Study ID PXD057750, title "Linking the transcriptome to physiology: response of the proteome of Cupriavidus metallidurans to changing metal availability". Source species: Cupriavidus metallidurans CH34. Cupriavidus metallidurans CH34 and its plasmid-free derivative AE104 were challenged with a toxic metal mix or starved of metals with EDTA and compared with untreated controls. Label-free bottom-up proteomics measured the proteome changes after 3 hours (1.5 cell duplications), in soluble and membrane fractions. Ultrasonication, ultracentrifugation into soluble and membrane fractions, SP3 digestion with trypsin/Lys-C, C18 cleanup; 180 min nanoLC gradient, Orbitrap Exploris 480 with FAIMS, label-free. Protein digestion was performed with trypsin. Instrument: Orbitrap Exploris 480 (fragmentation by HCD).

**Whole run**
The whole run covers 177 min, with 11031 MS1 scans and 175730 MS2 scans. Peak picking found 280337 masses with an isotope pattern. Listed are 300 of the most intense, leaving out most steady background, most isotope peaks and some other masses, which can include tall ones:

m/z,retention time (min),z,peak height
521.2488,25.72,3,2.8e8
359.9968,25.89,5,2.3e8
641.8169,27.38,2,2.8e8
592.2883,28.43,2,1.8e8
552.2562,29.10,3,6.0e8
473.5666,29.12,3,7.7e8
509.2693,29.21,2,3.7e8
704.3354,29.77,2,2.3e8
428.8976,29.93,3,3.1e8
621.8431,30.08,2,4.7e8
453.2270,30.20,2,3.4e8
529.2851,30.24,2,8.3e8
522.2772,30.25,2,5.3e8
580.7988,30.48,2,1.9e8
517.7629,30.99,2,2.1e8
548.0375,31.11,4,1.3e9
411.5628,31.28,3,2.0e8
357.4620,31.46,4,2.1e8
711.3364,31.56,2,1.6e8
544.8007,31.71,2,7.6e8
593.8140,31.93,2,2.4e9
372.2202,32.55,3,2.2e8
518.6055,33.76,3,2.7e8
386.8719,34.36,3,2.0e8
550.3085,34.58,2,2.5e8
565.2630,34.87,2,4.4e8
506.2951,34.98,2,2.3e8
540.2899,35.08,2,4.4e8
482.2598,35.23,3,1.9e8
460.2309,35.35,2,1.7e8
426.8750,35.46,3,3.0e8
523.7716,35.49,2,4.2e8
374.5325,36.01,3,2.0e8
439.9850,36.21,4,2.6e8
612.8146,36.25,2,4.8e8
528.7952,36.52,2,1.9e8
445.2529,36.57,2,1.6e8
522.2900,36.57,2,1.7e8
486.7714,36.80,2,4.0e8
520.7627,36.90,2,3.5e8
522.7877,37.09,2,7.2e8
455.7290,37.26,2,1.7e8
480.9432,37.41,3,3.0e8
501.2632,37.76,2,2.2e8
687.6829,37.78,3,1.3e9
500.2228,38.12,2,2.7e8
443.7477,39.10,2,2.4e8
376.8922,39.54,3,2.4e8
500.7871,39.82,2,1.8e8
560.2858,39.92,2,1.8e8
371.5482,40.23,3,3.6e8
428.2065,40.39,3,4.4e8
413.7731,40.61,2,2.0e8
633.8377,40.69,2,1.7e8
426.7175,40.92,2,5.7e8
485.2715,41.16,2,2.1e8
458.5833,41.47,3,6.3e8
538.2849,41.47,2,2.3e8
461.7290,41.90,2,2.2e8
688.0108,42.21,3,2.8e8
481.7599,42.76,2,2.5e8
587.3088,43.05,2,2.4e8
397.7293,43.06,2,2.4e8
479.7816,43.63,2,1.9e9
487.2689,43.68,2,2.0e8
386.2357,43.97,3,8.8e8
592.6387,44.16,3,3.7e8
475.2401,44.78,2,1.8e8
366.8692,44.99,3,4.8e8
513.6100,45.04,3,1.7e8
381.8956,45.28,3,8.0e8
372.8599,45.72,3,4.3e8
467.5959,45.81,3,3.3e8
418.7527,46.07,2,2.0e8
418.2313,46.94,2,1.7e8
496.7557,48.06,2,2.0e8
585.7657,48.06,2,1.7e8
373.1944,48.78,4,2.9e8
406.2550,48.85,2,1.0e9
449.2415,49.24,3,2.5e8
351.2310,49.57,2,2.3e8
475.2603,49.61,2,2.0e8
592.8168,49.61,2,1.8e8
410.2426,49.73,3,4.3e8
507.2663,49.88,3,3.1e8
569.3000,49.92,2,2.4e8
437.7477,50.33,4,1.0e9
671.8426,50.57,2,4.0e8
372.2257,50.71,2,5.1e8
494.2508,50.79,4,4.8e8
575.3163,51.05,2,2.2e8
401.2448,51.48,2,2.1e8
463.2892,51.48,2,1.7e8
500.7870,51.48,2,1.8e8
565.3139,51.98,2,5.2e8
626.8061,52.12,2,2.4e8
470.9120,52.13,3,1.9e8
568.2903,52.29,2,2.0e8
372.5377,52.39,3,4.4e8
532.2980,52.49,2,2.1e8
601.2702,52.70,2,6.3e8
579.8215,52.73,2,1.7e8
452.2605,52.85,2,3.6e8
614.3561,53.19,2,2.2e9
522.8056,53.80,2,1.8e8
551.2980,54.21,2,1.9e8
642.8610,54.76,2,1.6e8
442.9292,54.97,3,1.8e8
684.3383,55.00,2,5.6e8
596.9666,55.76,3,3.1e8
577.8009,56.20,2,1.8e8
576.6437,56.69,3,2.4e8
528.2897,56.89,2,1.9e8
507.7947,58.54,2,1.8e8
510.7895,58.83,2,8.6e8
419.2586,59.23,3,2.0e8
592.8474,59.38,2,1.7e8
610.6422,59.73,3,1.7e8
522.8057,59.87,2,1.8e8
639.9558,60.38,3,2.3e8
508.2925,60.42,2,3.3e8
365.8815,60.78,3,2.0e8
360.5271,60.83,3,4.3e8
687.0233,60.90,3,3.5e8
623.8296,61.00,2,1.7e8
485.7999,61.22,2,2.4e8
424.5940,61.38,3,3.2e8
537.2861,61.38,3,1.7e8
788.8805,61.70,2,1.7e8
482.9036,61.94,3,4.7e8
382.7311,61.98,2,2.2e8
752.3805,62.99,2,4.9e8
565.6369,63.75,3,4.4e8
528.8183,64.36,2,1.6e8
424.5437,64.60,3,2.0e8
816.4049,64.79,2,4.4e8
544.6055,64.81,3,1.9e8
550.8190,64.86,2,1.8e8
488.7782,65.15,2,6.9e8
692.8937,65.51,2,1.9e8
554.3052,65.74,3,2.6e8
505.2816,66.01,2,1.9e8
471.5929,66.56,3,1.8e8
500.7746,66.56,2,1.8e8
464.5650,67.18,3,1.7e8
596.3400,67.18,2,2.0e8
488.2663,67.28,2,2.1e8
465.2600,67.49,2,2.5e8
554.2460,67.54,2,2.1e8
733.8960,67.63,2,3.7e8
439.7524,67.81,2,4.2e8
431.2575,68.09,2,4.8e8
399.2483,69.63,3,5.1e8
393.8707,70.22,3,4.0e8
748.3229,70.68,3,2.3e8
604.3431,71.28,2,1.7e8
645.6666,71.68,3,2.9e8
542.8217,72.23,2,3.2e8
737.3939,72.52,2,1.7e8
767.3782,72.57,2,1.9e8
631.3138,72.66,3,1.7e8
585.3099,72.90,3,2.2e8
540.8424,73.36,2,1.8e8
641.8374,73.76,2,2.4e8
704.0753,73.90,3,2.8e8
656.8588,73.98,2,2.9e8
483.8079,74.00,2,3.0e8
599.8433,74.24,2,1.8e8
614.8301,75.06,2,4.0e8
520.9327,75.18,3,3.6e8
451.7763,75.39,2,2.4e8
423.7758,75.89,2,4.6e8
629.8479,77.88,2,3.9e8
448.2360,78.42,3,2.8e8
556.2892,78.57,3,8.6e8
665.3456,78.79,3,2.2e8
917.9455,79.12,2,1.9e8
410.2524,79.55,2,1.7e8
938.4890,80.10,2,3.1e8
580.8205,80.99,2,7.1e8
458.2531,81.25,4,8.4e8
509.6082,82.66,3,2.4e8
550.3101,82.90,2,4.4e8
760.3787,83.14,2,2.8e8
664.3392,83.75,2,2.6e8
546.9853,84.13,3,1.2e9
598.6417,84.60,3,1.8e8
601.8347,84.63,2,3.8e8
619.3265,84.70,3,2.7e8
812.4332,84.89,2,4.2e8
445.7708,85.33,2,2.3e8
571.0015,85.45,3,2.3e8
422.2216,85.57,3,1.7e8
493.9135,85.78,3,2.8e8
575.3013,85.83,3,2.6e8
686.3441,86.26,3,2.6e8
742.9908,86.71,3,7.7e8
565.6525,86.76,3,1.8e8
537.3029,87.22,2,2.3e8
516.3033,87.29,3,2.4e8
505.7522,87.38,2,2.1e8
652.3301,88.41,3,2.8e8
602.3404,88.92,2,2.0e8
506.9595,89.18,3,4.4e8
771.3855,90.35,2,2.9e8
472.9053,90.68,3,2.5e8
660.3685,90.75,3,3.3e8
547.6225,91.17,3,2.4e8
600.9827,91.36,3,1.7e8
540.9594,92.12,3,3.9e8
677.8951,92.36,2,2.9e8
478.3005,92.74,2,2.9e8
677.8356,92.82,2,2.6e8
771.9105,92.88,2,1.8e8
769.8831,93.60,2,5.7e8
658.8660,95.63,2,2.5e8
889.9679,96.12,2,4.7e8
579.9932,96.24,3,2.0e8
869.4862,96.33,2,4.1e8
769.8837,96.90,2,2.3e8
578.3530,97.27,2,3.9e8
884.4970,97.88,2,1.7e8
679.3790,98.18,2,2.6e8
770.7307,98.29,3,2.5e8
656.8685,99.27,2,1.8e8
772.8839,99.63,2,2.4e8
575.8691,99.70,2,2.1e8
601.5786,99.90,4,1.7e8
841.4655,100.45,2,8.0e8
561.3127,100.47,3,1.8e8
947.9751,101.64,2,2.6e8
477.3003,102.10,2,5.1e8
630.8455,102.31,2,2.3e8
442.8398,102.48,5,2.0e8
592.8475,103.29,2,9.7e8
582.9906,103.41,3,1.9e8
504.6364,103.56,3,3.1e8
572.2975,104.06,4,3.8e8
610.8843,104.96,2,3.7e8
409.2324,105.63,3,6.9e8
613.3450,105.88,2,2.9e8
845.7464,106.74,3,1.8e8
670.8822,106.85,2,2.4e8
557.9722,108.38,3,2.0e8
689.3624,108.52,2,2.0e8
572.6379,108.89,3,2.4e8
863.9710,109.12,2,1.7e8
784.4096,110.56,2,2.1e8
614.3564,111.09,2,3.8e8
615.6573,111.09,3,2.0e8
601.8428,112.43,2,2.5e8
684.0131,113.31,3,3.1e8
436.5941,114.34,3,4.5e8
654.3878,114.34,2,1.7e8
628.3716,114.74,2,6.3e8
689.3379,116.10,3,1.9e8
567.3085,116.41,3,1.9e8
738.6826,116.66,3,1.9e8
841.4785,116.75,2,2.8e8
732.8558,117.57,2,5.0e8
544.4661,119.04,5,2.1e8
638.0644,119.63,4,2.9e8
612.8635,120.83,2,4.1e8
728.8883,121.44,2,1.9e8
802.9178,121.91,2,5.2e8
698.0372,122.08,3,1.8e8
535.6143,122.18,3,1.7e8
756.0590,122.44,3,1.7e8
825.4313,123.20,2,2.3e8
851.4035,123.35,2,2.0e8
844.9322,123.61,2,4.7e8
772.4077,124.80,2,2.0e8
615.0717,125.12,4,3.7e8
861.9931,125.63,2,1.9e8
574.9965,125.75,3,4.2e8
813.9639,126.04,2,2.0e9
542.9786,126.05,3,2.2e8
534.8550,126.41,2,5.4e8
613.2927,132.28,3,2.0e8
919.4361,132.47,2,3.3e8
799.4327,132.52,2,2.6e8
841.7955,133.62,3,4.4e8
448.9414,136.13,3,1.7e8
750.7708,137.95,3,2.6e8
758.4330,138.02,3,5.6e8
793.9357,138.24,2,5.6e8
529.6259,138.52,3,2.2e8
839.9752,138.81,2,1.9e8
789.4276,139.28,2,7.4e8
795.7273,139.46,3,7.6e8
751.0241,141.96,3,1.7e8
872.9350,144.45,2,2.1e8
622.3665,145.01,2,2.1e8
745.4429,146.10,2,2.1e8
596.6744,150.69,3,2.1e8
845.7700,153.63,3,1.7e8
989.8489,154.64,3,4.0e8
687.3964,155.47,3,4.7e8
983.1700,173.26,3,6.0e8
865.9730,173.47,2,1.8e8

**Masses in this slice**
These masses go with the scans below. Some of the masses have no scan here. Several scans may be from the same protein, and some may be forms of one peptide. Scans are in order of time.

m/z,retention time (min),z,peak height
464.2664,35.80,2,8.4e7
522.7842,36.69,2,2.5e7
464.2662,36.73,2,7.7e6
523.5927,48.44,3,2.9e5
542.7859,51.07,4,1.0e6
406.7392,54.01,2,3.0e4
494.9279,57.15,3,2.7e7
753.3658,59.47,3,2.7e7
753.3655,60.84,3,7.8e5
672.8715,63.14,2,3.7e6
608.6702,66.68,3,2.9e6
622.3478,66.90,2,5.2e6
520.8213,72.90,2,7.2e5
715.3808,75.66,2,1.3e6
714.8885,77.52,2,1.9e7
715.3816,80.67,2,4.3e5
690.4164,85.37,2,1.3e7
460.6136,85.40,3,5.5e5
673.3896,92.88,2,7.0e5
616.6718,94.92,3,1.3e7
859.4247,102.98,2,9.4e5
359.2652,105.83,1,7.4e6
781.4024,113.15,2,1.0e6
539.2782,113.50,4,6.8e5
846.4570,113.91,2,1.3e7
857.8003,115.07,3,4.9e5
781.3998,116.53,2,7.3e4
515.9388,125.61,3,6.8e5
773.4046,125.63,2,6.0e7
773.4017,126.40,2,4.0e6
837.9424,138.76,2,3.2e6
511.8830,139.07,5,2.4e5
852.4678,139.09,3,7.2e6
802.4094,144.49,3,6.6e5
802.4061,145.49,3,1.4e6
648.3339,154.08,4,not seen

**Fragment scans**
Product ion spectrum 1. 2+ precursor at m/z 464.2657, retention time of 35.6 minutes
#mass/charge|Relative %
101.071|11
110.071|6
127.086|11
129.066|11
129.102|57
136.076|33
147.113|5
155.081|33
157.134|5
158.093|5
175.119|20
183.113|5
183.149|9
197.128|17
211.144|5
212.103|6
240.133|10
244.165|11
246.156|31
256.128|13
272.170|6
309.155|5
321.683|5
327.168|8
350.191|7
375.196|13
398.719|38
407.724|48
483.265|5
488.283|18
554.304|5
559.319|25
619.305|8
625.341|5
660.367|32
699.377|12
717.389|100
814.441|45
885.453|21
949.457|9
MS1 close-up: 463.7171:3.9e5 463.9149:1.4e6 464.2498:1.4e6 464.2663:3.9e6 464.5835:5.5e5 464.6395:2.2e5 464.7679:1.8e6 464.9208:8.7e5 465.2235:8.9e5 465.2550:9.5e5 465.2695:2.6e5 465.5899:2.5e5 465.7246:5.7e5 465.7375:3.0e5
Interpretation: IPGTAIEAR
Confidence: 0.99
Protein: Cysteine synthase (cysM, Q1LQF9)
Peak labels:
717.389  y(7)
407.724  y(8)++
814.441  y(8)
398.719  y(8)-H2O++
155.081  internal-PG
660.367  y(6)
246.156  y(2)
559.319  y(5)
175.119  y(1)
488.283  y(4)
375.196  y(3)
256.128  internal-PGT
699.377  y(7)-H2O
127.086  internal-PG-CO
183.149  a(2)
327.168  internal-PGTA
350.191  y(7)-H2O++
321.683  y(6)-H2O++
158.093  y(1)-NH3
211.144  b(2)

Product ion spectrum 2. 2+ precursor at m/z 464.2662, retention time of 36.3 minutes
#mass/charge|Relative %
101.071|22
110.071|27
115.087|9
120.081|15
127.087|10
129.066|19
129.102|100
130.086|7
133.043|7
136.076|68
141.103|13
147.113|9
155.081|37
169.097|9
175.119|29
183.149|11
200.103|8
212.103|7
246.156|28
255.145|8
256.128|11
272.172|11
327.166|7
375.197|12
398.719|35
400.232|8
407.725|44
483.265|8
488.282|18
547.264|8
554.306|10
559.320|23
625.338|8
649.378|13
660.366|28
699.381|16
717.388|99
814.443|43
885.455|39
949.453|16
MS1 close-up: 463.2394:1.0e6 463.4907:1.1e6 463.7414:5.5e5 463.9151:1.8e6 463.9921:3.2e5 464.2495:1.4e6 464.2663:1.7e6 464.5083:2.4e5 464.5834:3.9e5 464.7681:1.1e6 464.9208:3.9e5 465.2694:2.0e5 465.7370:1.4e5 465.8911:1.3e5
The same precursor as scan 1. The peaks in common include scan 1's y(2), y(3), y(4), y(5), y(6), y(7), y(8) and y(8)++.
Interpretation: IPGTAIEAR
Confidence: 0.99
Protein: Cysteine synthase (cysM, Q1LQF9)
Peak labels:
717.388  y(7)
407.725  y(8)++
814.443  y(8)
155.081  internal-PG
398.719  y(8)-H2O++
175.119  y(1)
246.156  y(2)
660.366  y(6)
559.320  y(5)
488.282  y(4)
699.381  y(7)-H2O
375.197  y(3)
183.149  a(2)
256.128  internal-PGT
127.087  internal-PG-CO
327.166  internal-PGTA

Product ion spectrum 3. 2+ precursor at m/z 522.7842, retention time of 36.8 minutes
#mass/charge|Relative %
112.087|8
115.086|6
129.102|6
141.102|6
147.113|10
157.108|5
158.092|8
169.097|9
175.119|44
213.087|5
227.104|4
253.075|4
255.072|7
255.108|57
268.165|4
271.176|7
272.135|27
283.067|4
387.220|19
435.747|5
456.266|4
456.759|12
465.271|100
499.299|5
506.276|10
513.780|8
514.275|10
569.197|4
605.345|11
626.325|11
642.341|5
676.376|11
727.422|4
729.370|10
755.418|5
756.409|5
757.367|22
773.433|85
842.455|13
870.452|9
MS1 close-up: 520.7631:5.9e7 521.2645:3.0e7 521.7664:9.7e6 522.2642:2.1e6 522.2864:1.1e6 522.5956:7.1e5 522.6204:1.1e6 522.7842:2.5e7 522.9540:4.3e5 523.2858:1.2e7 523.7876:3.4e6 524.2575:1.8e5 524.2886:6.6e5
Interpretation: DRPAVSMIR
Confidence: 0.99
Protein: Cysteine synthase (cysM, Q1LQF9)
Peak labels:
465.271  y(8)++
773.433  y(7)
255.108  b(2)-NH3
175.119  y(1)
272.135  b(2)
757.367  b(7)
387.220  y(7)++
842.455  a(8)
456.759  y(8)-NH3++
605.345  y(5)
676.376  y(6)
626.325  b(6)
506.276  y(4)
729.370  a(7)
514.275  prec-NH3++
870.452  b(8)
169.097  internal-PA
158.092  y(1)-NH3
112.087  Imm-R-NH3
513.780  prec-H2O++
271.176  y(2)-NH3
141.102  internal-PA-CO
157.108  y(1)-H2O
756.409  y(7)-NH3
755.418  y(7)-H2O
456.266  y(8)-H2O++
268.165  internal-PAV

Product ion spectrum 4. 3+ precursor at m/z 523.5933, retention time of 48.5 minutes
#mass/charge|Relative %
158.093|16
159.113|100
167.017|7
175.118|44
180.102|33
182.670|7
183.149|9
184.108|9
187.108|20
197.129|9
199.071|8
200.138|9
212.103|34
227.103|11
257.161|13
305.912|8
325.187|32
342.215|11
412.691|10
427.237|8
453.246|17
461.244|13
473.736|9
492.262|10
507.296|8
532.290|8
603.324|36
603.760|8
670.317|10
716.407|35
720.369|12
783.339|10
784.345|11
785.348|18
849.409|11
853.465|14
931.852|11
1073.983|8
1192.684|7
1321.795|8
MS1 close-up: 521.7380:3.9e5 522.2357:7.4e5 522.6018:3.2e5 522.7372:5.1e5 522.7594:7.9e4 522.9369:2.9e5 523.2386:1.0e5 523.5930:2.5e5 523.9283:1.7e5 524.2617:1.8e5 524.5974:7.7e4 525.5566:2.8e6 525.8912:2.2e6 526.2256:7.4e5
Interpretation: SVEDVDAHLAQAASR
Confidence: 0.90
Protein: Thiol:disulfide interchange protein DsbD (dsbD, Q1LKQ5)
Peak labels:
159.113  a(2)
175.118  y(1)
603.324  y(6)
716.407  y(7)
187.108  b(2)
158.093  y(1)-NH3
853.465  y(8)
427.237  y(8)++
532.290  y(5)

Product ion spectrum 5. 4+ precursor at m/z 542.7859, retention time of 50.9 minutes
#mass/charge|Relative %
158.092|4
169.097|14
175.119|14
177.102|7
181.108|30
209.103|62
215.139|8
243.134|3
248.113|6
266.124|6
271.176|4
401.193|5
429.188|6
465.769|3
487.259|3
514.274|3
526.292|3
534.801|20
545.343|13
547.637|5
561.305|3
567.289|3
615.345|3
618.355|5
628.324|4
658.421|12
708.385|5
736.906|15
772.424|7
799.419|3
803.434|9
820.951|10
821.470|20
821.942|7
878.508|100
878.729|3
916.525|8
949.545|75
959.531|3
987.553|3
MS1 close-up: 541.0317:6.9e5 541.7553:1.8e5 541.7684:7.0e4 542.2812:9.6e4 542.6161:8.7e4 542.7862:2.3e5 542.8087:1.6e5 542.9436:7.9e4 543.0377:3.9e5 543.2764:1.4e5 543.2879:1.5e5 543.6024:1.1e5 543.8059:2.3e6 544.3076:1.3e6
Interpretation: LEGNNPAGSVK(cam)DRPAVSMIR
Confidence: 0.35
Alternatives: none of these (confidence 0.65)
Protein: Cysteine synthase (cysM, Q1LQF9), if the peptide is right
Peak labels:
736.906  y(13)++
175.119  y(1)
820.951  y(15)++
215.139  a(2)
772.424  y(14)++
547.637  y(15)+++
271.176  y(2)-NH3
158.092  y(1)-NH3
514.274  y(9)-NH3++
243.134  b(2)
615.345  y(10)++

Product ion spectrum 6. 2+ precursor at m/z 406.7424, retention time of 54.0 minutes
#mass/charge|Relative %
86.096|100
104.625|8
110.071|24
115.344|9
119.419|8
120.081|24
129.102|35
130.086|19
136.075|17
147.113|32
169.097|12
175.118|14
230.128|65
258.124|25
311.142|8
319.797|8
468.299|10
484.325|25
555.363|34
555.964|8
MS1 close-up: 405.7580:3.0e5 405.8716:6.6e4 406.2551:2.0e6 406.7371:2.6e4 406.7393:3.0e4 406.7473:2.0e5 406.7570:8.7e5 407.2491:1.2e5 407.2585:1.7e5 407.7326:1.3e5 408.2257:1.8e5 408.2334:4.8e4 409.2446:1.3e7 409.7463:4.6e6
Interpretation: unknown

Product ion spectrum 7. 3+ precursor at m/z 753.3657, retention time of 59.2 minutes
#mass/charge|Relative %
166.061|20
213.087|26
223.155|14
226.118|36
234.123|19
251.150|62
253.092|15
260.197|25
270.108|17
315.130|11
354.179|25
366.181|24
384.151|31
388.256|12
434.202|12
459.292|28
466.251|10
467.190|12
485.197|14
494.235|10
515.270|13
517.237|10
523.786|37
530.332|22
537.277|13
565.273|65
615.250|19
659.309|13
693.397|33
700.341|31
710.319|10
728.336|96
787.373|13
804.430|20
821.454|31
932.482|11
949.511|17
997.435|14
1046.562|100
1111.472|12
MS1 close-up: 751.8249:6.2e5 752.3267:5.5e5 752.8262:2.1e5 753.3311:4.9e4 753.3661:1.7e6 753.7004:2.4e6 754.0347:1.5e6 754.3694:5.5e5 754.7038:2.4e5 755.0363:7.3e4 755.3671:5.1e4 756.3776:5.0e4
Interpretation: LHDAGAYPDGNTPQQYAAQIK
Confidence: 0.99
Protein: Extra-cytoplasmic Solute Receptor (bug, Q1LP56)
Peak labels:
1046.562  y(9)
728.336  b(7)
565.273  b(6)
251.150  b(2)
523.786  y(9)++
226.118  internal-PQ
693.397  y(6)
700.341  a(7)
384.151  internal-PDGN
821.454  y(7)
459.292  y(4)
213.087  internal-PD
354.179  internal-PQQ
260.197  y(2)
366.181  b(3)
530.332  y(5)
804.430  y(7)-NH3
949.511  y(8)
270.108  internal-PDG
253.092  internal-HD
997.435  b(10)
223.155  a(2)
485.197  internal-PDGNT
515.270  y(9)-NH3++
537.277  a(6)
388.256  y(3)
434.202  internal-QYAA
1111.472  b(11)
315.130  internal-DAGA
932.482  y(8)-NH3
710.319  b(7)-H2O
517.237  internal-PQQY
494.235  b(5)

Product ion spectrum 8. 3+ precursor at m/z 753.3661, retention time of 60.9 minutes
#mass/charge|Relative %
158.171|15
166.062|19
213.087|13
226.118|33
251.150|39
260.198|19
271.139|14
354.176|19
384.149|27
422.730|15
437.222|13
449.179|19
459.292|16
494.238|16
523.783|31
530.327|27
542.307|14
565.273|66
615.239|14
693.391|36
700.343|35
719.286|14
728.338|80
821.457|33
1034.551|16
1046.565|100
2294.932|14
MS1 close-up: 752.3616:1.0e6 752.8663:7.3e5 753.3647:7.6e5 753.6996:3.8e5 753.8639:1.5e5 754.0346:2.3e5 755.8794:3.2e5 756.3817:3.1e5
Same precursor as scan 7, but 2 min later. Shared peaks include scan 7's b(7), y(2), y(4), y(5), y(6), y(7), y(9) and y(9)++.
Interpretation: LHDAGAYPDGNTPQQYAAQIK
Confidence: 0.99
Protein: Extra-cytoplasmic Solute Receptor (bug, Q1LP56)
Peak labels:
1046.565  y(9)
728.338  b(7)
565.273  b(6)
251.150  b(2)
693.391  y(6)
700.343  a(7)
821.457  y(7)
226.118  internal-PQ
523.783  y(9)++
530.327  y(5)
384.149  internal-PDGN
260.198  y(2)
354.176  internal-PQQ
494.238  b(5)
459.292  y(4)
271.139  internal-AAQ
437.222  b(4)
213.087  internal-PD

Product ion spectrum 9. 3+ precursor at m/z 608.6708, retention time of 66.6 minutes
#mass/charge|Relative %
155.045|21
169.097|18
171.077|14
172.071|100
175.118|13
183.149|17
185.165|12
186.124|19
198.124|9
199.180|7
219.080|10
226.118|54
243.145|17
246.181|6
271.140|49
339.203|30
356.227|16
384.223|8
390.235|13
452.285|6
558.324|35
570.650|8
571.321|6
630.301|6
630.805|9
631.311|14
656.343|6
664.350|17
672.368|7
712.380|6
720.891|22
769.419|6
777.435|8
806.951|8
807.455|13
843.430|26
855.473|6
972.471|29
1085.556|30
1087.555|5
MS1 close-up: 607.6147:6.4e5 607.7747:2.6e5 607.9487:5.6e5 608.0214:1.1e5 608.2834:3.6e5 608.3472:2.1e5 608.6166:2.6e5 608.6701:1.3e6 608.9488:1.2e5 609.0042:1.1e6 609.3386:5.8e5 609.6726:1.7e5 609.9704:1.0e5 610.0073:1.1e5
Interpretation: GNVILGK(cam)LEGNNPAGSVK
Confidence: 0.75
Alternatives: none of these (confidence 0.25)
Protein: Cysteine synthase (cysM, Q1LQF9), if the peptide is right
Peak labels:
172.071  b(2)
226.118  internal-PAG
271.140  b(3)
558.324  y(6)
1085.556  y(11)
972.471  y(10)
843.430  y(9)
720.891  y(14)++
155.045  b(2)-NH3
169.097  internal-PA
664.350  y(13)++
243.145  a(3)
356.227  a(4)
390.235  y(4)
384.223  b(4)
777.435  y(15)++
672.368  y(7)
712.380  y(14)-NH3++
246.181  y(2)

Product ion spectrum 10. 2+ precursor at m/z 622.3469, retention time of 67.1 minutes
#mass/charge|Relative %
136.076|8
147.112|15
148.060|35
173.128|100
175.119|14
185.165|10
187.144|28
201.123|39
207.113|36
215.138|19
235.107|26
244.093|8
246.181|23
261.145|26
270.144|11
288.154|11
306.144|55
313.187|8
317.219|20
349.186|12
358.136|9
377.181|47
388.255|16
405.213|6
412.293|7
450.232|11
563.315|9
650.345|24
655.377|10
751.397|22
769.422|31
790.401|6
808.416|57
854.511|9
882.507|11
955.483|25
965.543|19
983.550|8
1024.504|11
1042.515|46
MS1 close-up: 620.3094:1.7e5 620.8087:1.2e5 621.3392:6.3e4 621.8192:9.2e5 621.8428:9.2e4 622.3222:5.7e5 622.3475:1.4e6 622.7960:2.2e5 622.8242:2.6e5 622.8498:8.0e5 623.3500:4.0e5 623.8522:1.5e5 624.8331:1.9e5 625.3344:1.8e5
Interpretation: KIAVDQNITLE
Confidence: 0.99
Protein: Extra-cytoplasmic Solute Receptor (bug, Q1LP56)
Peak labels:
148.060  y(1)
769.422  b(7)
261.145  y(2)
965.543  b(9)-H2O
882.507  b(8)
655.377  b(6)
854.511  a(8)
983.550  b(9)
412.293  b(4)

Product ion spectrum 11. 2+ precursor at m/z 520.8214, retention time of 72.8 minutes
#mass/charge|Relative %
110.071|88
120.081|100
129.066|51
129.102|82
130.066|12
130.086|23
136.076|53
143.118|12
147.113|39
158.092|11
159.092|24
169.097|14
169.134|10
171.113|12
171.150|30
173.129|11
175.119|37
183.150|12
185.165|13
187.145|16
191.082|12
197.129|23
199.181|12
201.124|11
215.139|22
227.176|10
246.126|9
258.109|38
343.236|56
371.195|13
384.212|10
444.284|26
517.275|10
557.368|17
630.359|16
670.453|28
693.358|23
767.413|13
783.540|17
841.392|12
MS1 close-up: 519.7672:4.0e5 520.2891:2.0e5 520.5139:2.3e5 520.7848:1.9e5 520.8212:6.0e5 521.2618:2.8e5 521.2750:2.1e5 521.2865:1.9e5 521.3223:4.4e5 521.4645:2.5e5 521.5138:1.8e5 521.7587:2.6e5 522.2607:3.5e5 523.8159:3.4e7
Interpretation: GAEIILTPVK
Confidence: 0.99
Protein: Cysteine synthase (cysM, Q1LQF9)
Peak labels:
129.102  y(1)-H2O
343.236  y(3)
129.066  b(2)
147.113  y(1)
258.109  b(3)
670.453  y(6)
444.284  y(4)
130.086  y(1)-NH3
557.368  y(5)
783.540  y(7)
371.195  b(4)

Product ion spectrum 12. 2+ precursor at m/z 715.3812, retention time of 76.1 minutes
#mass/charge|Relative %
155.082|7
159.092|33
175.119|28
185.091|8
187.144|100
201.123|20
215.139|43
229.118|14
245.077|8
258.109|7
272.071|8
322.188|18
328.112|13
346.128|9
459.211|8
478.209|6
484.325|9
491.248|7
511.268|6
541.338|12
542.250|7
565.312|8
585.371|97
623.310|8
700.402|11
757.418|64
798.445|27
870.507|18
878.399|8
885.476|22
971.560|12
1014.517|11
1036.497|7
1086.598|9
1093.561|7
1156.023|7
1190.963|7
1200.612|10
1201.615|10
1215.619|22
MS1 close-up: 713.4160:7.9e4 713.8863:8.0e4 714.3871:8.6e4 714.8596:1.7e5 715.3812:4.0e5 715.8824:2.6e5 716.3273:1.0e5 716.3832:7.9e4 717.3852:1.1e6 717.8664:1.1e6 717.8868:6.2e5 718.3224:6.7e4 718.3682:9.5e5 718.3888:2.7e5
Interpretation: TIEDTIGN(deam)TPLVR
Confidence: 0.99
Protein: Cysteine synthase (cysM, Q1LQF9)
Peak labels:
187.144  a(2)
585.371  y(5)
757.418  y(7)
215.139  b(2)
175.119  y(1)
1215.619  y(11)
870.507  y(8)
971.560  y(9)
700.402  y(6)
1086.598  y(10)
484.325  y(4)
245.077  internal-ED
459.211  b(4)
542.250  b(5)-H2O

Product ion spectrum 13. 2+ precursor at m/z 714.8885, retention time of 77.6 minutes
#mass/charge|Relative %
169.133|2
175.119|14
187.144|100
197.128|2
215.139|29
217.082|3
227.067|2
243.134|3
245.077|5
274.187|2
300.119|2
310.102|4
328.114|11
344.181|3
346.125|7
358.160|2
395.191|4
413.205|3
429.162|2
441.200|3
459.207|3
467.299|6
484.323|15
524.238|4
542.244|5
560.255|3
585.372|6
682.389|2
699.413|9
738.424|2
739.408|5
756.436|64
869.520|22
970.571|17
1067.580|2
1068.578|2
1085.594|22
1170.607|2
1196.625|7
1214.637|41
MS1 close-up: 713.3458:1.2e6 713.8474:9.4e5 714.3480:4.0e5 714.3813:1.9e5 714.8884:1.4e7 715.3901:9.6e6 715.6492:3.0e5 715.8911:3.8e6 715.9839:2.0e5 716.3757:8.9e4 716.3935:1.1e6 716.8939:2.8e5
Relative to scan 12, the neutral mass is about 0.99 Da lighter. Shared peaks include that scan's b(2), b(4), y(1), y(4) and y(5). Shifted by that mass: scan 12's y(6) to 699.413, y(7) to 756.436, y(8) to 869.520, y(9) to 970.571, y(10) to 1085.594.
Interpretation: TIEDTIGNTPLVR
Confidence: 0.99
Protein: Cysteine synthase (cysM, Q1LQF9)
Peak labels:
187.144  a(2)
756.436  y(7)
1214.637  y(11)
215.139  b(2)
869.520  y(8)
1085.594  y(10)
970.571  y(9)
484.323  y(4)
175.119  y(1)
328.114  internal-EDT-H2O
699.413  y(6)
1196.625  y(11)-H2O
346.125  internal-EDT
467.299  y(4)-NH3
585.372  y(5)
542.244  b(5)-H2O
739.408  y(7)-NH3
245.077  internal-ED
459.207  b(4)
441.200  b(4)-H2O
217.082  internal-DT
560.255  b(5)
344.181  b(3)
243.134  internal-IE
197.128  b(2)-H2O
738.424  y(7)-H2O
1068.578  y(10)-NH3
358.160  internal-IED
1067.580  y(10)-H2O
227.067  internal-ED-H2O
274.187  y(2)
682.389  y(6)-NH3

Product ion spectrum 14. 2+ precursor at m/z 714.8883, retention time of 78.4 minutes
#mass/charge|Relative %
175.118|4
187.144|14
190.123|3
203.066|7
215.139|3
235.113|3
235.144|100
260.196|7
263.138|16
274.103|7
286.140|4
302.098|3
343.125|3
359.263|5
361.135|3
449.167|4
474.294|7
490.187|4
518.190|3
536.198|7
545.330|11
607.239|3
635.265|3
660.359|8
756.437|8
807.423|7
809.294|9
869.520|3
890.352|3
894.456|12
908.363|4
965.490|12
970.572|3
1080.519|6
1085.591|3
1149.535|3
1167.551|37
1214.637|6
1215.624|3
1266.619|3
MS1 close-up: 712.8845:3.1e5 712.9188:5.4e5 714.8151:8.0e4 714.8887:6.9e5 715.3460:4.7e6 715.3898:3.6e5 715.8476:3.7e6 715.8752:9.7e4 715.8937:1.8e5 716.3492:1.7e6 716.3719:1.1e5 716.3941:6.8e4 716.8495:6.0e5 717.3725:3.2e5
Same precursor as scan 13. Recurring here: that scan's b(2), y(1), y(7), y(8), y(9), y(10) and y(11).
Interpretation: TIEDTIGNTPLVR
Confidence: 0.90
Protein: Cysteine synthase (cysM, Q1LQF9)
Peak labels:
187.144  a(2)
756.437  y(7)
1214.637  y(11)
175.118  y(1)
970.572  y(9)
215.139  b(2)
869.520  y(8)
1085.591  y(10)
Likely also present: YVSDASFDADVLK [z=2] - y(2) 260.196, b(2) 263.138, y(3) 359.263, y(4) 474.294, y(5) 545.330, y(6) 660.359, y(7) 807.423, y(8) 894.456, y(9) 965.490, y(10) 1080.519, y(11) 1167.551, y(12) 1266.619

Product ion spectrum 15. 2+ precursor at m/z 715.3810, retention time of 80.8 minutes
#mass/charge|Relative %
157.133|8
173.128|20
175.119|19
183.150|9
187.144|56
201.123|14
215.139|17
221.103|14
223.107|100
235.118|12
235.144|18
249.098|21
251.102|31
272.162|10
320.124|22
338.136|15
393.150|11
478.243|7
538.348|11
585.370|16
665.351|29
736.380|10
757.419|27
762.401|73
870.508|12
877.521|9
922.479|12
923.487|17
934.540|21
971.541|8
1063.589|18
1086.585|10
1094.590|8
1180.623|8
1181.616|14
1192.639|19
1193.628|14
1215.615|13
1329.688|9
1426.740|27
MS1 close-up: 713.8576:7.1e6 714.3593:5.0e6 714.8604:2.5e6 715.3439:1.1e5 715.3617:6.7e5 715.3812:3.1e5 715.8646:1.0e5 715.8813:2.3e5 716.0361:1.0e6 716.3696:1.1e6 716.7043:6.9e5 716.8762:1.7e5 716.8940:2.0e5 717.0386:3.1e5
Same precursor as scan 12, but 5 min later. The peaks in common include scan 12's b(2), y(1), y(5), y(7), y(8), y(9), y(10) and y(11).
Interpretation: TIEDTIGN(deam)TPLVR
Confidence: 0.98
Protein: Cysteine synthase (cysM, Q1LQF9)
Peak labels:
187.144  a(2)
757.419  y(7)
175.119  y(1)
215.139  b(2)
585.370  y(5)
1215.615  y(11)
870.508  y(8)
272.162  internal-TIG
1086.585  y(10)
971.541  y(9)

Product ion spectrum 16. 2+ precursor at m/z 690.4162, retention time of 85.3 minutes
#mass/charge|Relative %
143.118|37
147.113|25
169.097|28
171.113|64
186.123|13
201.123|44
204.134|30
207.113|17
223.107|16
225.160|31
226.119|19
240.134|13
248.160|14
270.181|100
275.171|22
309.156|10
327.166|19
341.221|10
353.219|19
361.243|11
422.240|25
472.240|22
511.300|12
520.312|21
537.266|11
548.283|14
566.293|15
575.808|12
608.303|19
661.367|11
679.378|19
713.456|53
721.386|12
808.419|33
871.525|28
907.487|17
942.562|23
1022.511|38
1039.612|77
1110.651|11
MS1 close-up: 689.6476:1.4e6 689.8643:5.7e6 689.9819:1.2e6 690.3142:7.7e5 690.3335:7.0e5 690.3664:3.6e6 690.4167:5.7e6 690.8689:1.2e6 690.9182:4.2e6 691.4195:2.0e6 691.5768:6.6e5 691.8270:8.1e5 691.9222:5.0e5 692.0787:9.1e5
Interpretation: GLVAPAGTPAAIITK
Confidence: 0.99
Protein: Extra-cytoplasmic Solute Receptor (bug, Q1LP56)
Peak labels:
270.181  b(3)
1039.612  y(11)
171.113  b(2)
713.456  y(7)
143.118  a(2)
871.525  y(9)
169.097  internal-AP
147.113  y(1)
942.562  y(10)
520.312  y(11)++
327.166  internal-PAGT
353.219  internal-PAAI
226.119  internal-PAG
248.160  y(2)
240.134  internal-APA
511.300  y(11)-H2O++
361.243  y(3)
1110.651  y(12)
341.221  b(4)

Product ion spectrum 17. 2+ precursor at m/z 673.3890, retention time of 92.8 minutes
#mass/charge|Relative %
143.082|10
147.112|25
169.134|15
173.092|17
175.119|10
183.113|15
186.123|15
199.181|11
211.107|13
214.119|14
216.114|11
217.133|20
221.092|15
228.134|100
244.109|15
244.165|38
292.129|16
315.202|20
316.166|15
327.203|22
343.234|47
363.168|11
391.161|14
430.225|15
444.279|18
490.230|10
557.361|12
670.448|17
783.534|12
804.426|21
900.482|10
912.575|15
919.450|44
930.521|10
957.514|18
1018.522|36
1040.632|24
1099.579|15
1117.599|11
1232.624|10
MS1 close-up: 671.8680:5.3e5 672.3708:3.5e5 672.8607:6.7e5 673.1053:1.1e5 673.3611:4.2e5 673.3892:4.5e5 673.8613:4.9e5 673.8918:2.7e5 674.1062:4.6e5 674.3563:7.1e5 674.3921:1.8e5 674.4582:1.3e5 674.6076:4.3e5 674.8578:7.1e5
Relative to scan 11, this peptide measures about 305.14 Da heavier. Recurring here: that scan's y(1), y(3), y(4), y(5), y(6) and y(7).
Interpretation: AAYGAEIILTPVK
Confidence: 0.99
Protein: Cysteine synthase (cysM, Q1LQF9)
Peak labels:
343.234  y(3)
147.112  y(1)
1040.632  y(10)
444.279  y(4)
670.448  y(6)
292.129  internal-AYG
912.575  y(8)
557.361  y(5)
783.534  y(7)
363.168  b(4)
143.082  b(2)

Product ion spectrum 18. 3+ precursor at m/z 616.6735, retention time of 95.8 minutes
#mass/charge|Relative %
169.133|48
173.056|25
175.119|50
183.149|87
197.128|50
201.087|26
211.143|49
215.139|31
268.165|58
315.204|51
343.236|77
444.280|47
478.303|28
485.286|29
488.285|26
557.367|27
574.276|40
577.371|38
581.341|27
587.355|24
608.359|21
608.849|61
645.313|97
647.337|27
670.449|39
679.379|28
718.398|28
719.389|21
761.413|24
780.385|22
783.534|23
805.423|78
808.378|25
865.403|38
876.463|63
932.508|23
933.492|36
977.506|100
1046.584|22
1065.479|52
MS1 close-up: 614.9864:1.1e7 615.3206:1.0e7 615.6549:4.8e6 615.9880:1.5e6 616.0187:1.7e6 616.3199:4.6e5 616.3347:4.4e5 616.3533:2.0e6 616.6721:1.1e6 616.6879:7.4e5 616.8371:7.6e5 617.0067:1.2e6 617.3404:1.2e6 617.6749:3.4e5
Against scan 17, this peptide measures about 502.24 Da heavier. Shared peaks include scan 17's y(3), y(4), y(5), y(6) and y(7). Moved by the same mass: scan 17's b(2) to 645.313 (b(6) here), b(4) to 865.403 (b(8) here).
Interpretation: RQSMAAYGAEIILTPVK
Confidence: 0.99
Protein: Cysteine synthase (cysM, Q1LQF9)
Peak labels:
645.313  b(6)
343.236  y(3)
1065.479  b(10)
444.280  y(4)
574.276  b(5)
670.449  y(6)
865.403  b(8)
557.367  y(5)
808.378  b(7)
783.534  y(7)
780.385  a(7)
Likely also present: AAITASMVAELR [z=2] - y(1) 175.119, y(4) 488.285, y(5) 587.355, y(7) 805.423, y(8) 876.463, y(9) 977.506

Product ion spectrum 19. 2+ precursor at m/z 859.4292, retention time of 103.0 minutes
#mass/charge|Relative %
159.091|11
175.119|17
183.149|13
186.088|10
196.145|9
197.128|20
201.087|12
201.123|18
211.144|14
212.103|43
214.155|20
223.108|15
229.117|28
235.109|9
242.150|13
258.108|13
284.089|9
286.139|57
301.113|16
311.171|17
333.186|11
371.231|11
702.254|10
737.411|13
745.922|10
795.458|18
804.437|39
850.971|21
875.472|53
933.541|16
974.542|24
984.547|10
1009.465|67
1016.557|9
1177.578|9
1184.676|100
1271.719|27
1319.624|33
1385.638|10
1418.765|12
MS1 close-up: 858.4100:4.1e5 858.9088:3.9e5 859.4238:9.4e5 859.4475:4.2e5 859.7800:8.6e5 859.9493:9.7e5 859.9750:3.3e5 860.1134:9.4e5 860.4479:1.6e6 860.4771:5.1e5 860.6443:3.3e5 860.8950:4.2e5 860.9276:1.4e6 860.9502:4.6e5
Interpretation: VEGLPNVPTFAEEGMK
Confidence: 0.90
Protein: Extra-cytoplasmic Solute Receptor (bug, Q1LP56)
Peak labels:
1009.465  y(9)
286.139  b(3)
1319.624  y(12)
229.117  b(2)
201.123  a(2)
311.171  internal-PNV
Likely also present: GQDFSPLVAPVAQYAR [z=2] - y(1) 175.119, b(2) 186.088, b(3) 301.113, y(7) 804.437, y(8) 875.472, y(9) 974.542, y(11) 1184.676

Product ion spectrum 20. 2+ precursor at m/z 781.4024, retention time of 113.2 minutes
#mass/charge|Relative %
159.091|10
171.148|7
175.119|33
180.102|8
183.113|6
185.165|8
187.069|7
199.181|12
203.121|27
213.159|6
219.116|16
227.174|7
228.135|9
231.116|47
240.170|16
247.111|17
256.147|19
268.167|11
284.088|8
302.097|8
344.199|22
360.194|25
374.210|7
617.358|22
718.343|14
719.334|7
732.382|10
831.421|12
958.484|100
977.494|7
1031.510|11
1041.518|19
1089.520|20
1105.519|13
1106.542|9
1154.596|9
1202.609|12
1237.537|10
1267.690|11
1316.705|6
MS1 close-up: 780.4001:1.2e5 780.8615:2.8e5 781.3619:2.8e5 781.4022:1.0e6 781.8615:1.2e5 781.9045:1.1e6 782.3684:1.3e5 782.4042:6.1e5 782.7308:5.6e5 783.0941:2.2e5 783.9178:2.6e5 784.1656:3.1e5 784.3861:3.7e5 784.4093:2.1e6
Interpretation: M(ox)VLIMPEDLSLER
Confidence: 0.85
Alternatives: MVLIM(ox)PEDLSLER (confidence 0.15)
The site of the modification is ambiguous.
Protein: Cysteine synthase (cysM, Q1LQF9)
Peak labels for the first candidate:
958.484  y(8)
175.119  y(1)
360.194  b(3)
617.358  y(5)
1089.520  y(9)
247.111  b(2)
219.116  a(2)
199.181  internal-LI-CO
1202.609  y(10)
732.382  y(6)
185.165  internal-VL-CO
227.174  internal-LI
213.159  internal-VL
183.113  b(2)-CH4SO

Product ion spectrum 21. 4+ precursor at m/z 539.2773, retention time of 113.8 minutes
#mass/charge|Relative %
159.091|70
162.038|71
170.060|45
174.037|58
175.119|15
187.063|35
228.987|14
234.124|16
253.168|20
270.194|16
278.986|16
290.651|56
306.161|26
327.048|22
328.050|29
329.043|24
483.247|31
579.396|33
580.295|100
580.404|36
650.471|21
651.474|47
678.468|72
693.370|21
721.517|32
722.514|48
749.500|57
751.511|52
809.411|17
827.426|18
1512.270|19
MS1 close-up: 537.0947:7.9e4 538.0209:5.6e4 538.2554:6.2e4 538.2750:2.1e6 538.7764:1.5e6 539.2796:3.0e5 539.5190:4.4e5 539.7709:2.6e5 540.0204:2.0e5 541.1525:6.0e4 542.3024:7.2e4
Interpretation: no confident match

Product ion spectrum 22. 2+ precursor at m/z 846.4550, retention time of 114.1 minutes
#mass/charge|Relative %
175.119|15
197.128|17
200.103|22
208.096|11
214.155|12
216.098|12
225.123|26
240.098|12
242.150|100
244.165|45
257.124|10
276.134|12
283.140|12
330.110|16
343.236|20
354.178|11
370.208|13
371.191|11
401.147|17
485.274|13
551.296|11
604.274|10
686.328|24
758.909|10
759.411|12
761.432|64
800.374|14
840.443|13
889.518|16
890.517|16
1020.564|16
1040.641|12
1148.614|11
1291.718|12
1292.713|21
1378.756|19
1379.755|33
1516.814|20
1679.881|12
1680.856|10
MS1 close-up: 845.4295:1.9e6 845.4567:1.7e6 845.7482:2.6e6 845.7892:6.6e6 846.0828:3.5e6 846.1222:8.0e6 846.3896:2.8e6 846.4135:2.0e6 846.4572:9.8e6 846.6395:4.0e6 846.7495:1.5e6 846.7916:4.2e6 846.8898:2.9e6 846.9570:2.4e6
Interpretation: QSMAAYGAEIILTPVK
Confidence: 0.60
Alternatives: none of these (confidence 0.40)
Protein: Cysteine synthase (cysM, Q1LQF9), if the peptide is right
Peak labels:
343.236  y(3)
401.147  b(4)-NH3
330.110  b(3)-NH3
216.098  b(2)
1040.641  y(10)

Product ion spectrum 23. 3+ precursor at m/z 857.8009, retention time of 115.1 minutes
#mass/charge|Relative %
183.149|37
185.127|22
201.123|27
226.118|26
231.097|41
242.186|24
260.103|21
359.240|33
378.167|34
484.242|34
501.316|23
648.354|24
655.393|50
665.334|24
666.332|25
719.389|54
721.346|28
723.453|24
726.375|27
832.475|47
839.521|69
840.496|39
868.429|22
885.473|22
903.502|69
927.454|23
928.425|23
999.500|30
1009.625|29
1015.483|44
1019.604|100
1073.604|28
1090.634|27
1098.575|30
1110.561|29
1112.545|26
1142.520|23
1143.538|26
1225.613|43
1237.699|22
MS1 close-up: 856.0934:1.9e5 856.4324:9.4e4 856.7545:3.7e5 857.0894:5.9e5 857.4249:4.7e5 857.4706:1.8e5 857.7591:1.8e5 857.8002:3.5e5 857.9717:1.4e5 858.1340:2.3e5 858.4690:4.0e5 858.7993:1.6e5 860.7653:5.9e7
Interpretation: IKPGDTLIEATSGNTGIALAM(ox)AAAIR
Confidence: 0.90
Protein: Cysteine synthase (cysM, Q1LQF9)
Peak labels:
903.502  y(9)
719.389  y(7)
655.393  y(7)-CH4SO
832.475  y(8)
484.242  internal-PGDTL
359.240  y(3)
1098.575  b(23)-NH3++
1073.604  y(11)
648.354  y(6)
242.186  b(2)
501.316  y(5)

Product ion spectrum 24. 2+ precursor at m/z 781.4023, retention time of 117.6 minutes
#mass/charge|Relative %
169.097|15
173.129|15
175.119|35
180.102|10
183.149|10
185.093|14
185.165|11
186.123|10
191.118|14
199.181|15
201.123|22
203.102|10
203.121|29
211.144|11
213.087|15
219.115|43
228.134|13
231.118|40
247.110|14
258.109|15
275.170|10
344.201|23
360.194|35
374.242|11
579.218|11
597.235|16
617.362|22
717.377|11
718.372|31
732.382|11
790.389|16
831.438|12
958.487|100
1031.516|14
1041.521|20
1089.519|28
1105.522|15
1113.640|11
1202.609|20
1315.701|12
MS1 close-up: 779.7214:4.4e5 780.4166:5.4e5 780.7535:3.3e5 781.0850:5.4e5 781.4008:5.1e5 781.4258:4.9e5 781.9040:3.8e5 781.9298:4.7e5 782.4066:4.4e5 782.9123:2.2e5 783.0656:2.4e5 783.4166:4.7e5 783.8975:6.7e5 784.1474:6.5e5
Same precursor as scan 20, but 4 min later. The peaks in common include that scan's b(2), b(3), y(1), y(5), y(6), y(8), y(9) and y(10).
Interpretation: M(ox)VLIMPEDLSLER
Confidence: 0.95
Protein: Cysteine synthase (cysM, Q1LQF9)
Peak labels:
958.487  y(8)
219.115  a(2)
175.119  y(1)
360.194  b(3)
1089.519  y(9)
201.123  internal-LS
617.362  y(5)
1202.609  y(10)
173.129  internal-LS-CO
247.110  b(2)
1315.701  y(11)
732.382  y(6)

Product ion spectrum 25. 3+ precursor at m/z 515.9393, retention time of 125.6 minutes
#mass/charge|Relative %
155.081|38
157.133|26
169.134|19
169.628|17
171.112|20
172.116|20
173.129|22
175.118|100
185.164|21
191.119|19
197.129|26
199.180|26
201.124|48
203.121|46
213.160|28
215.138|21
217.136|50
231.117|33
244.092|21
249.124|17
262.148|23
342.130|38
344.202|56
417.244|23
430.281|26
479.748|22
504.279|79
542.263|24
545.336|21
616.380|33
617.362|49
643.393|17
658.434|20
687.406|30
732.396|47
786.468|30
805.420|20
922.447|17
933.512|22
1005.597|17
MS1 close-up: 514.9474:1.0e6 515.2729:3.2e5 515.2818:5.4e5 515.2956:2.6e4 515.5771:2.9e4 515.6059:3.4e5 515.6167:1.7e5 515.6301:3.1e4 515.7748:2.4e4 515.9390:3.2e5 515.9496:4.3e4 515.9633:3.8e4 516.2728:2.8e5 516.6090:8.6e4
Relative to scan 24, this peptide measures about 15.99 Da lighter. The peaks in common include scan 24's y(1), y(5) and y(6). Shifted by that mass: scan 24's b(2) to 231.117, b(3) to 344.202.
Interpretation: MVLIMPEDLSLER
Confidence: 0.99
Protein: Cysteine synthase (cysM, Q1LQF9)
Peak labels:
175.118  y(1)
504.279  y(4)
344.202  b(3)
617.362  y(5)
732.396  y(6)
203.121  a(2)
342.130  internal-PED
231.117  b(2)
417.244  y(3)
479.748  y(8)++

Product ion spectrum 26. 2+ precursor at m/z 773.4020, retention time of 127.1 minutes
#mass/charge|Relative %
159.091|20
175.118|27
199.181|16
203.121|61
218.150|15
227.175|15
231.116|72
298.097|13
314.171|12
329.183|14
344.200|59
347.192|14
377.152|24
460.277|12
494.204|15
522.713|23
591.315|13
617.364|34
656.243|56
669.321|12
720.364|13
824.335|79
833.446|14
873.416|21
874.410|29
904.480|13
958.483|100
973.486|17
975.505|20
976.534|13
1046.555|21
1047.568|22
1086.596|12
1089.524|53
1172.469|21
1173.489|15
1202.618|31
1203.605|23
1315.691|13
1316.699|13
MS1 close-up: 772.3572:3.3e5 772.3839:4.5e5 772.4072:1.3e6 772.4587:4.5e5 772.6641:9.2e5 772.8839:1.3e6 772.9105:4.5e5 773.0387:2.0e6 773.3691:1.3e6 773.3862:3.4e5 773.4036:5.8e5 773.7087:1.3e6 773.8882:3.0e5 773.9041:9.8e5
Same neutral mass as scan 25, at another charge, but 2 min later. Shared peaks include scan 25's b(2), b(3), y(1) and y(5).
Interpretation: MVLIMPEDLSLER
Confidence: 0.99
Protein: Cysteine synthase (cysM, Q1LQF9)
Peak labels:
958.483  y(8)
231.116  b(2)
203.121  a(2)
344.200  b(3)
1089.524  y(9)
617.364  y(5)
1202.618  y(10)
175.118  y(1)
199.181  internal-LI-CO
227.175  internal-LI
1315.691  y(11)
1316.699  y(11) 13C
Likely also present: HC(cam)TAADPAYGAGVAAAIEMIEAK [z=3] - y(2) 218.150, b(2) 298.097, y(3) 347.192, y(4) 460.277, y(5) 591.315, b(6) 656.243, y(6) 720.364, b(8) 824.335, y(7) 833.446, y(8) 904.480, y(10) 1046.555

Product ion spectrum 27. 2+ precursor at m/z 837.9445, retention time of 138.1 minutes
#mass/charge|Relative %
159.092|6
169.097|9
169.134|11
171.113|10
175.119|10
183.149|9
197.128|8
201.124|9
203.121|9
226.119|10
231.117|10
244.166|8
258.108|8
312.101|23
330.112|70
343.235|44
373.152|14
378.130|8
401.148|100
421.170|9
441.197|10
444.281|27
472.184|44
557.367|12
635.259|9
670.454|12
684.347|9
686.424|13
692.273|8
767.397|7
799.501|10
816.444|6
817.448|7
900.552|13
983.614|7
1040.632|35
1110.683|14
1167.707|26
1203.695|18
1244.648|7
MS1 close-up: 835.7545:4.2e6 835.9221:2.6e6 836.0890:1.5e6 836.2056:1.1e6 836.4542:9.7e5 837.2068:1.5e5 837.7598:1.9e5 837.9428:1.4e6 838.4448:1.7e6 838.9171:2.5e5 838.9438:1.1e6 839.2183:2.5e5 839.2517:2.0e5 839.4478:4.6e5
Compared with scan 18, this peptide measures about 173.12 Da lighter. Shared peaks include scan 18's y(3), y(4), y(5) and y(6). Moved by the same mass: scan 18's b(5) to 401.148 (b(4) here), b(6) to 472.184 (b(5) here), b(7) to 635.259 (b(6) here), b(8) to 692.273 (b(7) here).
Interpretation: (pyro)-QSMAAYGAEIILTPVK
Confidence: 0.99
Protein: Cysteine synthase (cysM, Q1LQF9)
Peak labels:
401.148  b(4)
330.112  b(3)
343.235  y(3)
472.184  b(5)
1040.632  y(10)
444.281  y(4)
312.101  b(3)-H2O
1203.695  y(11)
373.152  a(4)
670.454  y(6)
557.367  y(5)
169.134  internal-PV-CO
421.170  internal-YGAE
635.259  b(6)
692.273  b(7)
197.128  internal-PV
258.108  internal-GAE
983.614  y(9)

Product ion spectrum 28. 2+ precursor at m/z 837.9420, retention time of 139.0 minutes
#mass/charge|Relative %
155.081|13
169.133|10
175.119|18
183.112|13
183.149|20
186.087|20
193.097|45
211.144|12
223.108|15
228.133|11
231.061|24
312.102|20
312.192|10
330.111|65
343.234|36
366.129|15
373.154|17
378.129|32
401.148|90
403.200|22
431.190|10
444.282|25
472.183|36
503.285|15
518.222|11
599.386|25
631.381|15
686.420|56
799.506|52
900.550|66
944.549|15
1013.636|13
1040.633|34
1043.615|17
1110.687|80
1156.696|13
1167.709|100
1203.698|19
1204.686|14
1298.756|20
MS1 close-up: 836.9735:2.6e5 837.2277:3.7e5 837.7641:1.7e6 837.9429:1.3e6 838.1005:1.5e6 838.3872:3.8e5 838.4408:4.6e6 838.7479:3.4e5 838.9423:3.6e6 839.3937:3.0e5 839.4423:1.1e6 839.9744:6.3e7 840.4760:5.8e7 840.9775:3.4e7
Same precursor as scan 27. Shared peaks include scan 27's b(3), b(4), b(5), y(3), y(4), y(10) and y(11).
Interpretation: (pyro)-QSMAAYGAEIILTPVK
Confidence: 0.90
Protein: Cysteine synthase (cysM, Q1LQF9)
Peak labels:
401.148  b(4)
330.111  b(3)
472.183  b(5)
343.234  y(3)
1040.633  y(10)
444.282  y(4)
312.102  b(3)-H2O
1203.698  y(11)
373.154  a(4)
312.192  internal-LTP

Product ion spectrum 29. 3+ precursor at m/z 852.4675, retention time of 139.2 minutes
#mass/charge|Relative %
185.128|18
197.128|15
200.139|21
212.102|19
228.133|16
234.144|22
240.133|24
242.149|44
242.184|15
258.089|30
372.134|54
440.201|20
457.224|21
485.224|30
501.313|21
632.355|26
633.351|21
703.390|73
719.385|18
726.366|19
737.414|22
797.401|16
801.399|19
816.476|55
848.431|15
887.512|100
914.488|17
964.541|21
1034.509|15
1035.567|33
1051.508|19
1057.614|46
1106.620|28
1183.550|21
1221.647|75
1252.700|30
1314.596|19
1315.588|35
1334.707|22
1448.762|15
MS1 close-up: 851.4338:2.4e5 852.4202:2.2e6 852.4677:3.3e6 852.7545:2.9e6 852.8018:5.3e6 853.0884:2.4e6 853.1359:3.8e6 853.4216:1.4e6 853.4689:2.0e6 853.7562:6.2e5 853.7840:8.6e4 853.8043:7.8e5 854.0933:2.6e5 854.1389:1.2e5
Compared with scan 23, this peptide measures about 16.00 Da lighter. The peaks in common include that scan's b(2) and y(5). Moved by the same mass: scan 23's y(6) to 632.355, y(7) to 703.390, y(8) to 816.476, y(9) to 887.512, y(11) to 1057.614.
Interpretation: IKPGDTLIEATSGNTGIALAMAAAIR
Confidence: 0.90
Protein: Cysteine synthase (cysM, Q1LQF9)
Peak labels:
887.512  y(9)
1221.647  y(25)++
703.390  y(7)
816.476  y(8)
1057.614  y(11)
242.149  internal-GIA
632.355  y(6)
501.313  y(5)
242.184  b(2)

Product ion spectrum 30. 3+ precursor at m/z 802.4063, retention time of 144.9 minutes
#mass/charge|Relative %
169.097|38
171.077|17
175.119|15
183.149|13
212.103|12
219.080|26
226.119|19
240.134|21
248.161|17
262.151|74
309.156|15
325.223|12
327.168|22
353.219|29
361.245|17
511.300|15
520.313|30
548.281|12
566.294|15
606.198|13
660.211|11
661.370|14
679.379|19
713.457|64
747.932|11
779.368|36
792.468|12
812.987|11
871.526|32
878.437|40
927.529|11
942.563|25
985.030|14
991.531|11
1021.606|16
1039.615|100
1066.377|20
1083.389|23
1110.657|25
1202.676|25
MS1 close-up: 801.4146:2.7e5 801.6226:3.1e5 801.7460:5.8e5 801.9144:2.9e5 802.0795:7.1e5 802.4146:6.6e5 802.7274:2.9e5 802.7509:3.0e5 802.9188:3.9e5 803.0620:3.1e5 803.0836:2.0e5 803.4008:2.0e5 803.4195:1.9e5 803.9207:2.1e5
Against scan 16, this peptide measures about 1025.38 Da heavier. Recurring here: scan 16's y(2), y(3), y(7), y(9), y(10), y(11), y(11)++ and y(12).
Interpretation: DMNNMAWYGLVAPAGTPAAIITK
Confidence: 0.90
Protein: Extra-cytoplasmic Solute Receptor (bug, Q1LP56)
Peak labels:
1039.615  y(11)
713.457  y(7)
169.097  internal-AP
871.526  y(9)
520.313  y(11)++
353.219  internal-PAAI
219.080  a(2)
942.563  y(10)
1110.657  y(12)
327.168  internal-PAGT
240.134  internal-APA
1066.377  b(9)-NH3
226.119  internal-PAG
248.161  y(2)
361.245  y(3)
1021.606  y(11)-H2O
606.198  b(5)
660.211  b(6)-NH3

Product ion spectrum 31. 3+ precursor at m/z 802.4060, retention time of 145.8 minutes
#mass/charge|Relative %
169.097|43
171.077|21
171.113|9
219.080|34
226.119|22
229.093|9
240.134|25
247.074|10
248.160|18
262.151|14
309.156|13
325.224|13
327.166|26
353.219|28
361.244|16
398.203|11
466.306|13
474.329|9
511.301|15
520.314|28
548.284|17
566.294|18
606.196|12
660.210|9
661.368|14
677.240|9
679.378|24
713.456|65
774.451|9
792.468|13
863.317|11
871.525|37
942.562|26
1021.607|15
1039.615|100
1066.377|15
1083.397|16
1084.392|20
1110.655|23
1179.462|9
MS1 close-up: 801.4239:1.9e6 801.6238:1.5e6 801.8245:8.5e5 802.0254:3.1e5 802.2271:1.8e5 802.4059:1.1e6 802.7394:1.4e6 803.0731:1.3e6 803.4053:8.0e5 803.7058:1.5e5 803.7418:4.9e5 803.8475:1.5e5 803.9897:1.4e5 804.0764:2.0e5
Same precursor as scan 30. Recurring here: that scan's y(2), y(3), y(7), y(9), y(10), y(11), y(11)++ and y(12).
Interpretation: DMNNMAWYGLVAPAGTPAAIITK
Confidence: 0.99
Protein: Extra-cytoplasmic Solute Receptor (bug, Q1LP56)
Peak labels:
1039.615  y(11)
713.456  y(7)
169.097  internal-AP
871.525  y(9)
219.080  a(2)
353.219  internal-PAAI
520.314  y(11)++
327.166  internal-PAGT
942.562  y(10)
240.134  internal-APA
1110.655  y(12)
226.119  internal-PAG
1084.392  b(9) 13C
248.160  y(2)
1083.397  b(9)
361.244  y(3)
511.301  y(11)-H2O++
1021.607  y(11)-H2O
1066.377  b(9)-NH3
466.306  internal-PAAII
606.196  b(5)
863.317  b(7)
247.074  b(2)
1179.462  b(10)-NH3
229.093  internal-NN
171.113  internal-GL
474.329  y(4)
660.210  b(6)-NH3
677.240  b(6)

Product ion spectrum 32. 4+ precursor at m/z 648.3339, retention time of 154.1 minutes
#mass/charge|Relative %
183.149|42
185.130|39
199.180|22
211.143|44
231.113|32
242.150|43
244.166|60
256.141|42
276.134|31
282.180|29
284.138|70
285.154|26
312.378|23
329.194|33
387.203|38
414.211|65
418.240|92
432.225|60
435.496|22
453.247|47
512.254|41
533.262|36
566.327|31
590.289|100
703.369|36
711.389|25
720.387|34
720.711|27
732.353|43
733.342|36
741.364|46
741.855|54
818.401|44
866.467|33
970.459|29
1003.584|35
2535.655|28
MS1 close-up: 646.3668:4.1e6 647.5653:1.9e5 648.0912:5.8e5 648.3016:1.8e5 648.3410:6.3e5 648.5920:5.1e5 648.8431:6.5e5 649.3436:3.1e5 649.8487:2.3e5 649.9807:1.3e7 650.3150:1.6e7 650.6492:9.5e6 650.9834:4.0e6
Interpretation: unidentified

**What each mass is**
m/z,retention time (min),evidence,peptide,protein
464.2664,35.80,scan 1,IPGTAIEAR,cysM
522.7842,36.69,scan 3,DRPAVSMIR,cysM
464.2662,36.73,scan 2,IPGTAIEAR,cysM
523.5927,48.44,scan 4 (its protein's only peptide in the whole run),SVEDVDAHLAQAASR,dsbD (rests on one peptide)
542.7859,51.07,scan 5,LEGNNPAGSVK(cam)DRPAVSMIR (only a guess),"cysM, if the peptide is right"
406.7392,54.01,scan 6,unknown,-
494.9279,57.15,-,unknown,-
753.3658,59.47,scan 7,LHDAGAYPDGNTPQQYAAQIK,bug
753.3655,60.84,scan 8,LHDAGAYPDGNTPQQYAAQIK,bug
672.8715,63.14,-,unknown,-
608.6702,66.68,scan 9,GNVILGK(cam)LEGNNPAGSVK (uncertain),"cysM, if the peptide is right"
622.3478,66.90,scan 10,KIAVDQNITLE,bug
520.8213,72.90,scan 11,GAEIILTPVK,cysM
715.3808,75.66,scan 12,TIEDTIGN(deam)TPLVR,cysM
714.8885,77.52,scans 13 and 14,TIEDTIGNTPLVR,cysM
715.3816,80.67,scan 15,TIEDTIGN(deam)TPLVR,cysM
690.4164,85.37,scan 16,GLVAPAGTPAAIITK,bug
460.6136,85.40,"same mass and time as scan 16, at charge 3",GLVAPAGTPAAIITK,bug
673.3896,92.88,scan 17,AAYGAEIILTPVK,cysM
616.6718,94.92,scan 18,RQSMAAYGAEIILTPVK,cysM
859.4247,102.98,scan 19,VEGLPNVPTFAEEGMK,bug
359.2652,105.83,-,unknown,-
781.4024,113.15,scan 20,M(ox)VLIMPEDLSLER (site uncertain),cysM
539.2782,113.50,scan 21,unknown,-
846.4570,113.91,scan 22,QSMAAYGAEIILTPVK (uncertain),"cysM, if the peptide is right"
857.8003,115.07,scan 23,IKPGDTLIEATSGNTGIALAM(ox)AAAIR,cysM
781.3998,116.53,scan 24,M(ox)VLIMPEDLSLER,cysM
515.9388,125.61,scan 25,MVLIMPEDLSLER,cysM
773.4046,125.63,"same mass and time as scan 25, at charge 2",MVLIMPEDLSLER,cysM
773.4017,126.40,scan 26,MVLIMPEDLSLER,cysM
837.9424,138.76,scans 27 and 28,(pyro)-QSMAAYGAEIILTPVK,cysM
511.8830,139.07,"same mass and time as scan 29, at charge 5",IKPGDTLIEATSGNTGIALAMAAAIR,cysM
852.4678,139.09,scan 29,IKPGDTLIEATSGNTGIALAMAAAIR,cysM
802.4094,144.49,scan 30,DMNNMAWYGLVAPAGTPAAIITK,bug
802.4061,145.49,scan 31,DMNNMAWYGLVAPAGTPAAIITK,bug
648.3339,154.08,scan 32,unknown,-

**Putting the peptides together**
- Scans 1, 2, 3, 11, 12, 13, 14, 15, 17, 18, 20, 23, 24, 25, 26, 27, 28 and 29: 9 peptides of Cysteine synthase (cysM, Q1LQF9). These scans cover residues 16-28, 32-40, 59-67, 75-100 and 104-133 of its 311 residues. Scans 5, 9 and 22 may belong here too.
- Scans 7, 8, 10, 16, 19, 30 and 31: 5 peptides of Extra-cytoplasmic Solute Receptor (bug, Q1LP56). These scans cover residues 262-300, 318-338 and 346-356 of its 356 residues.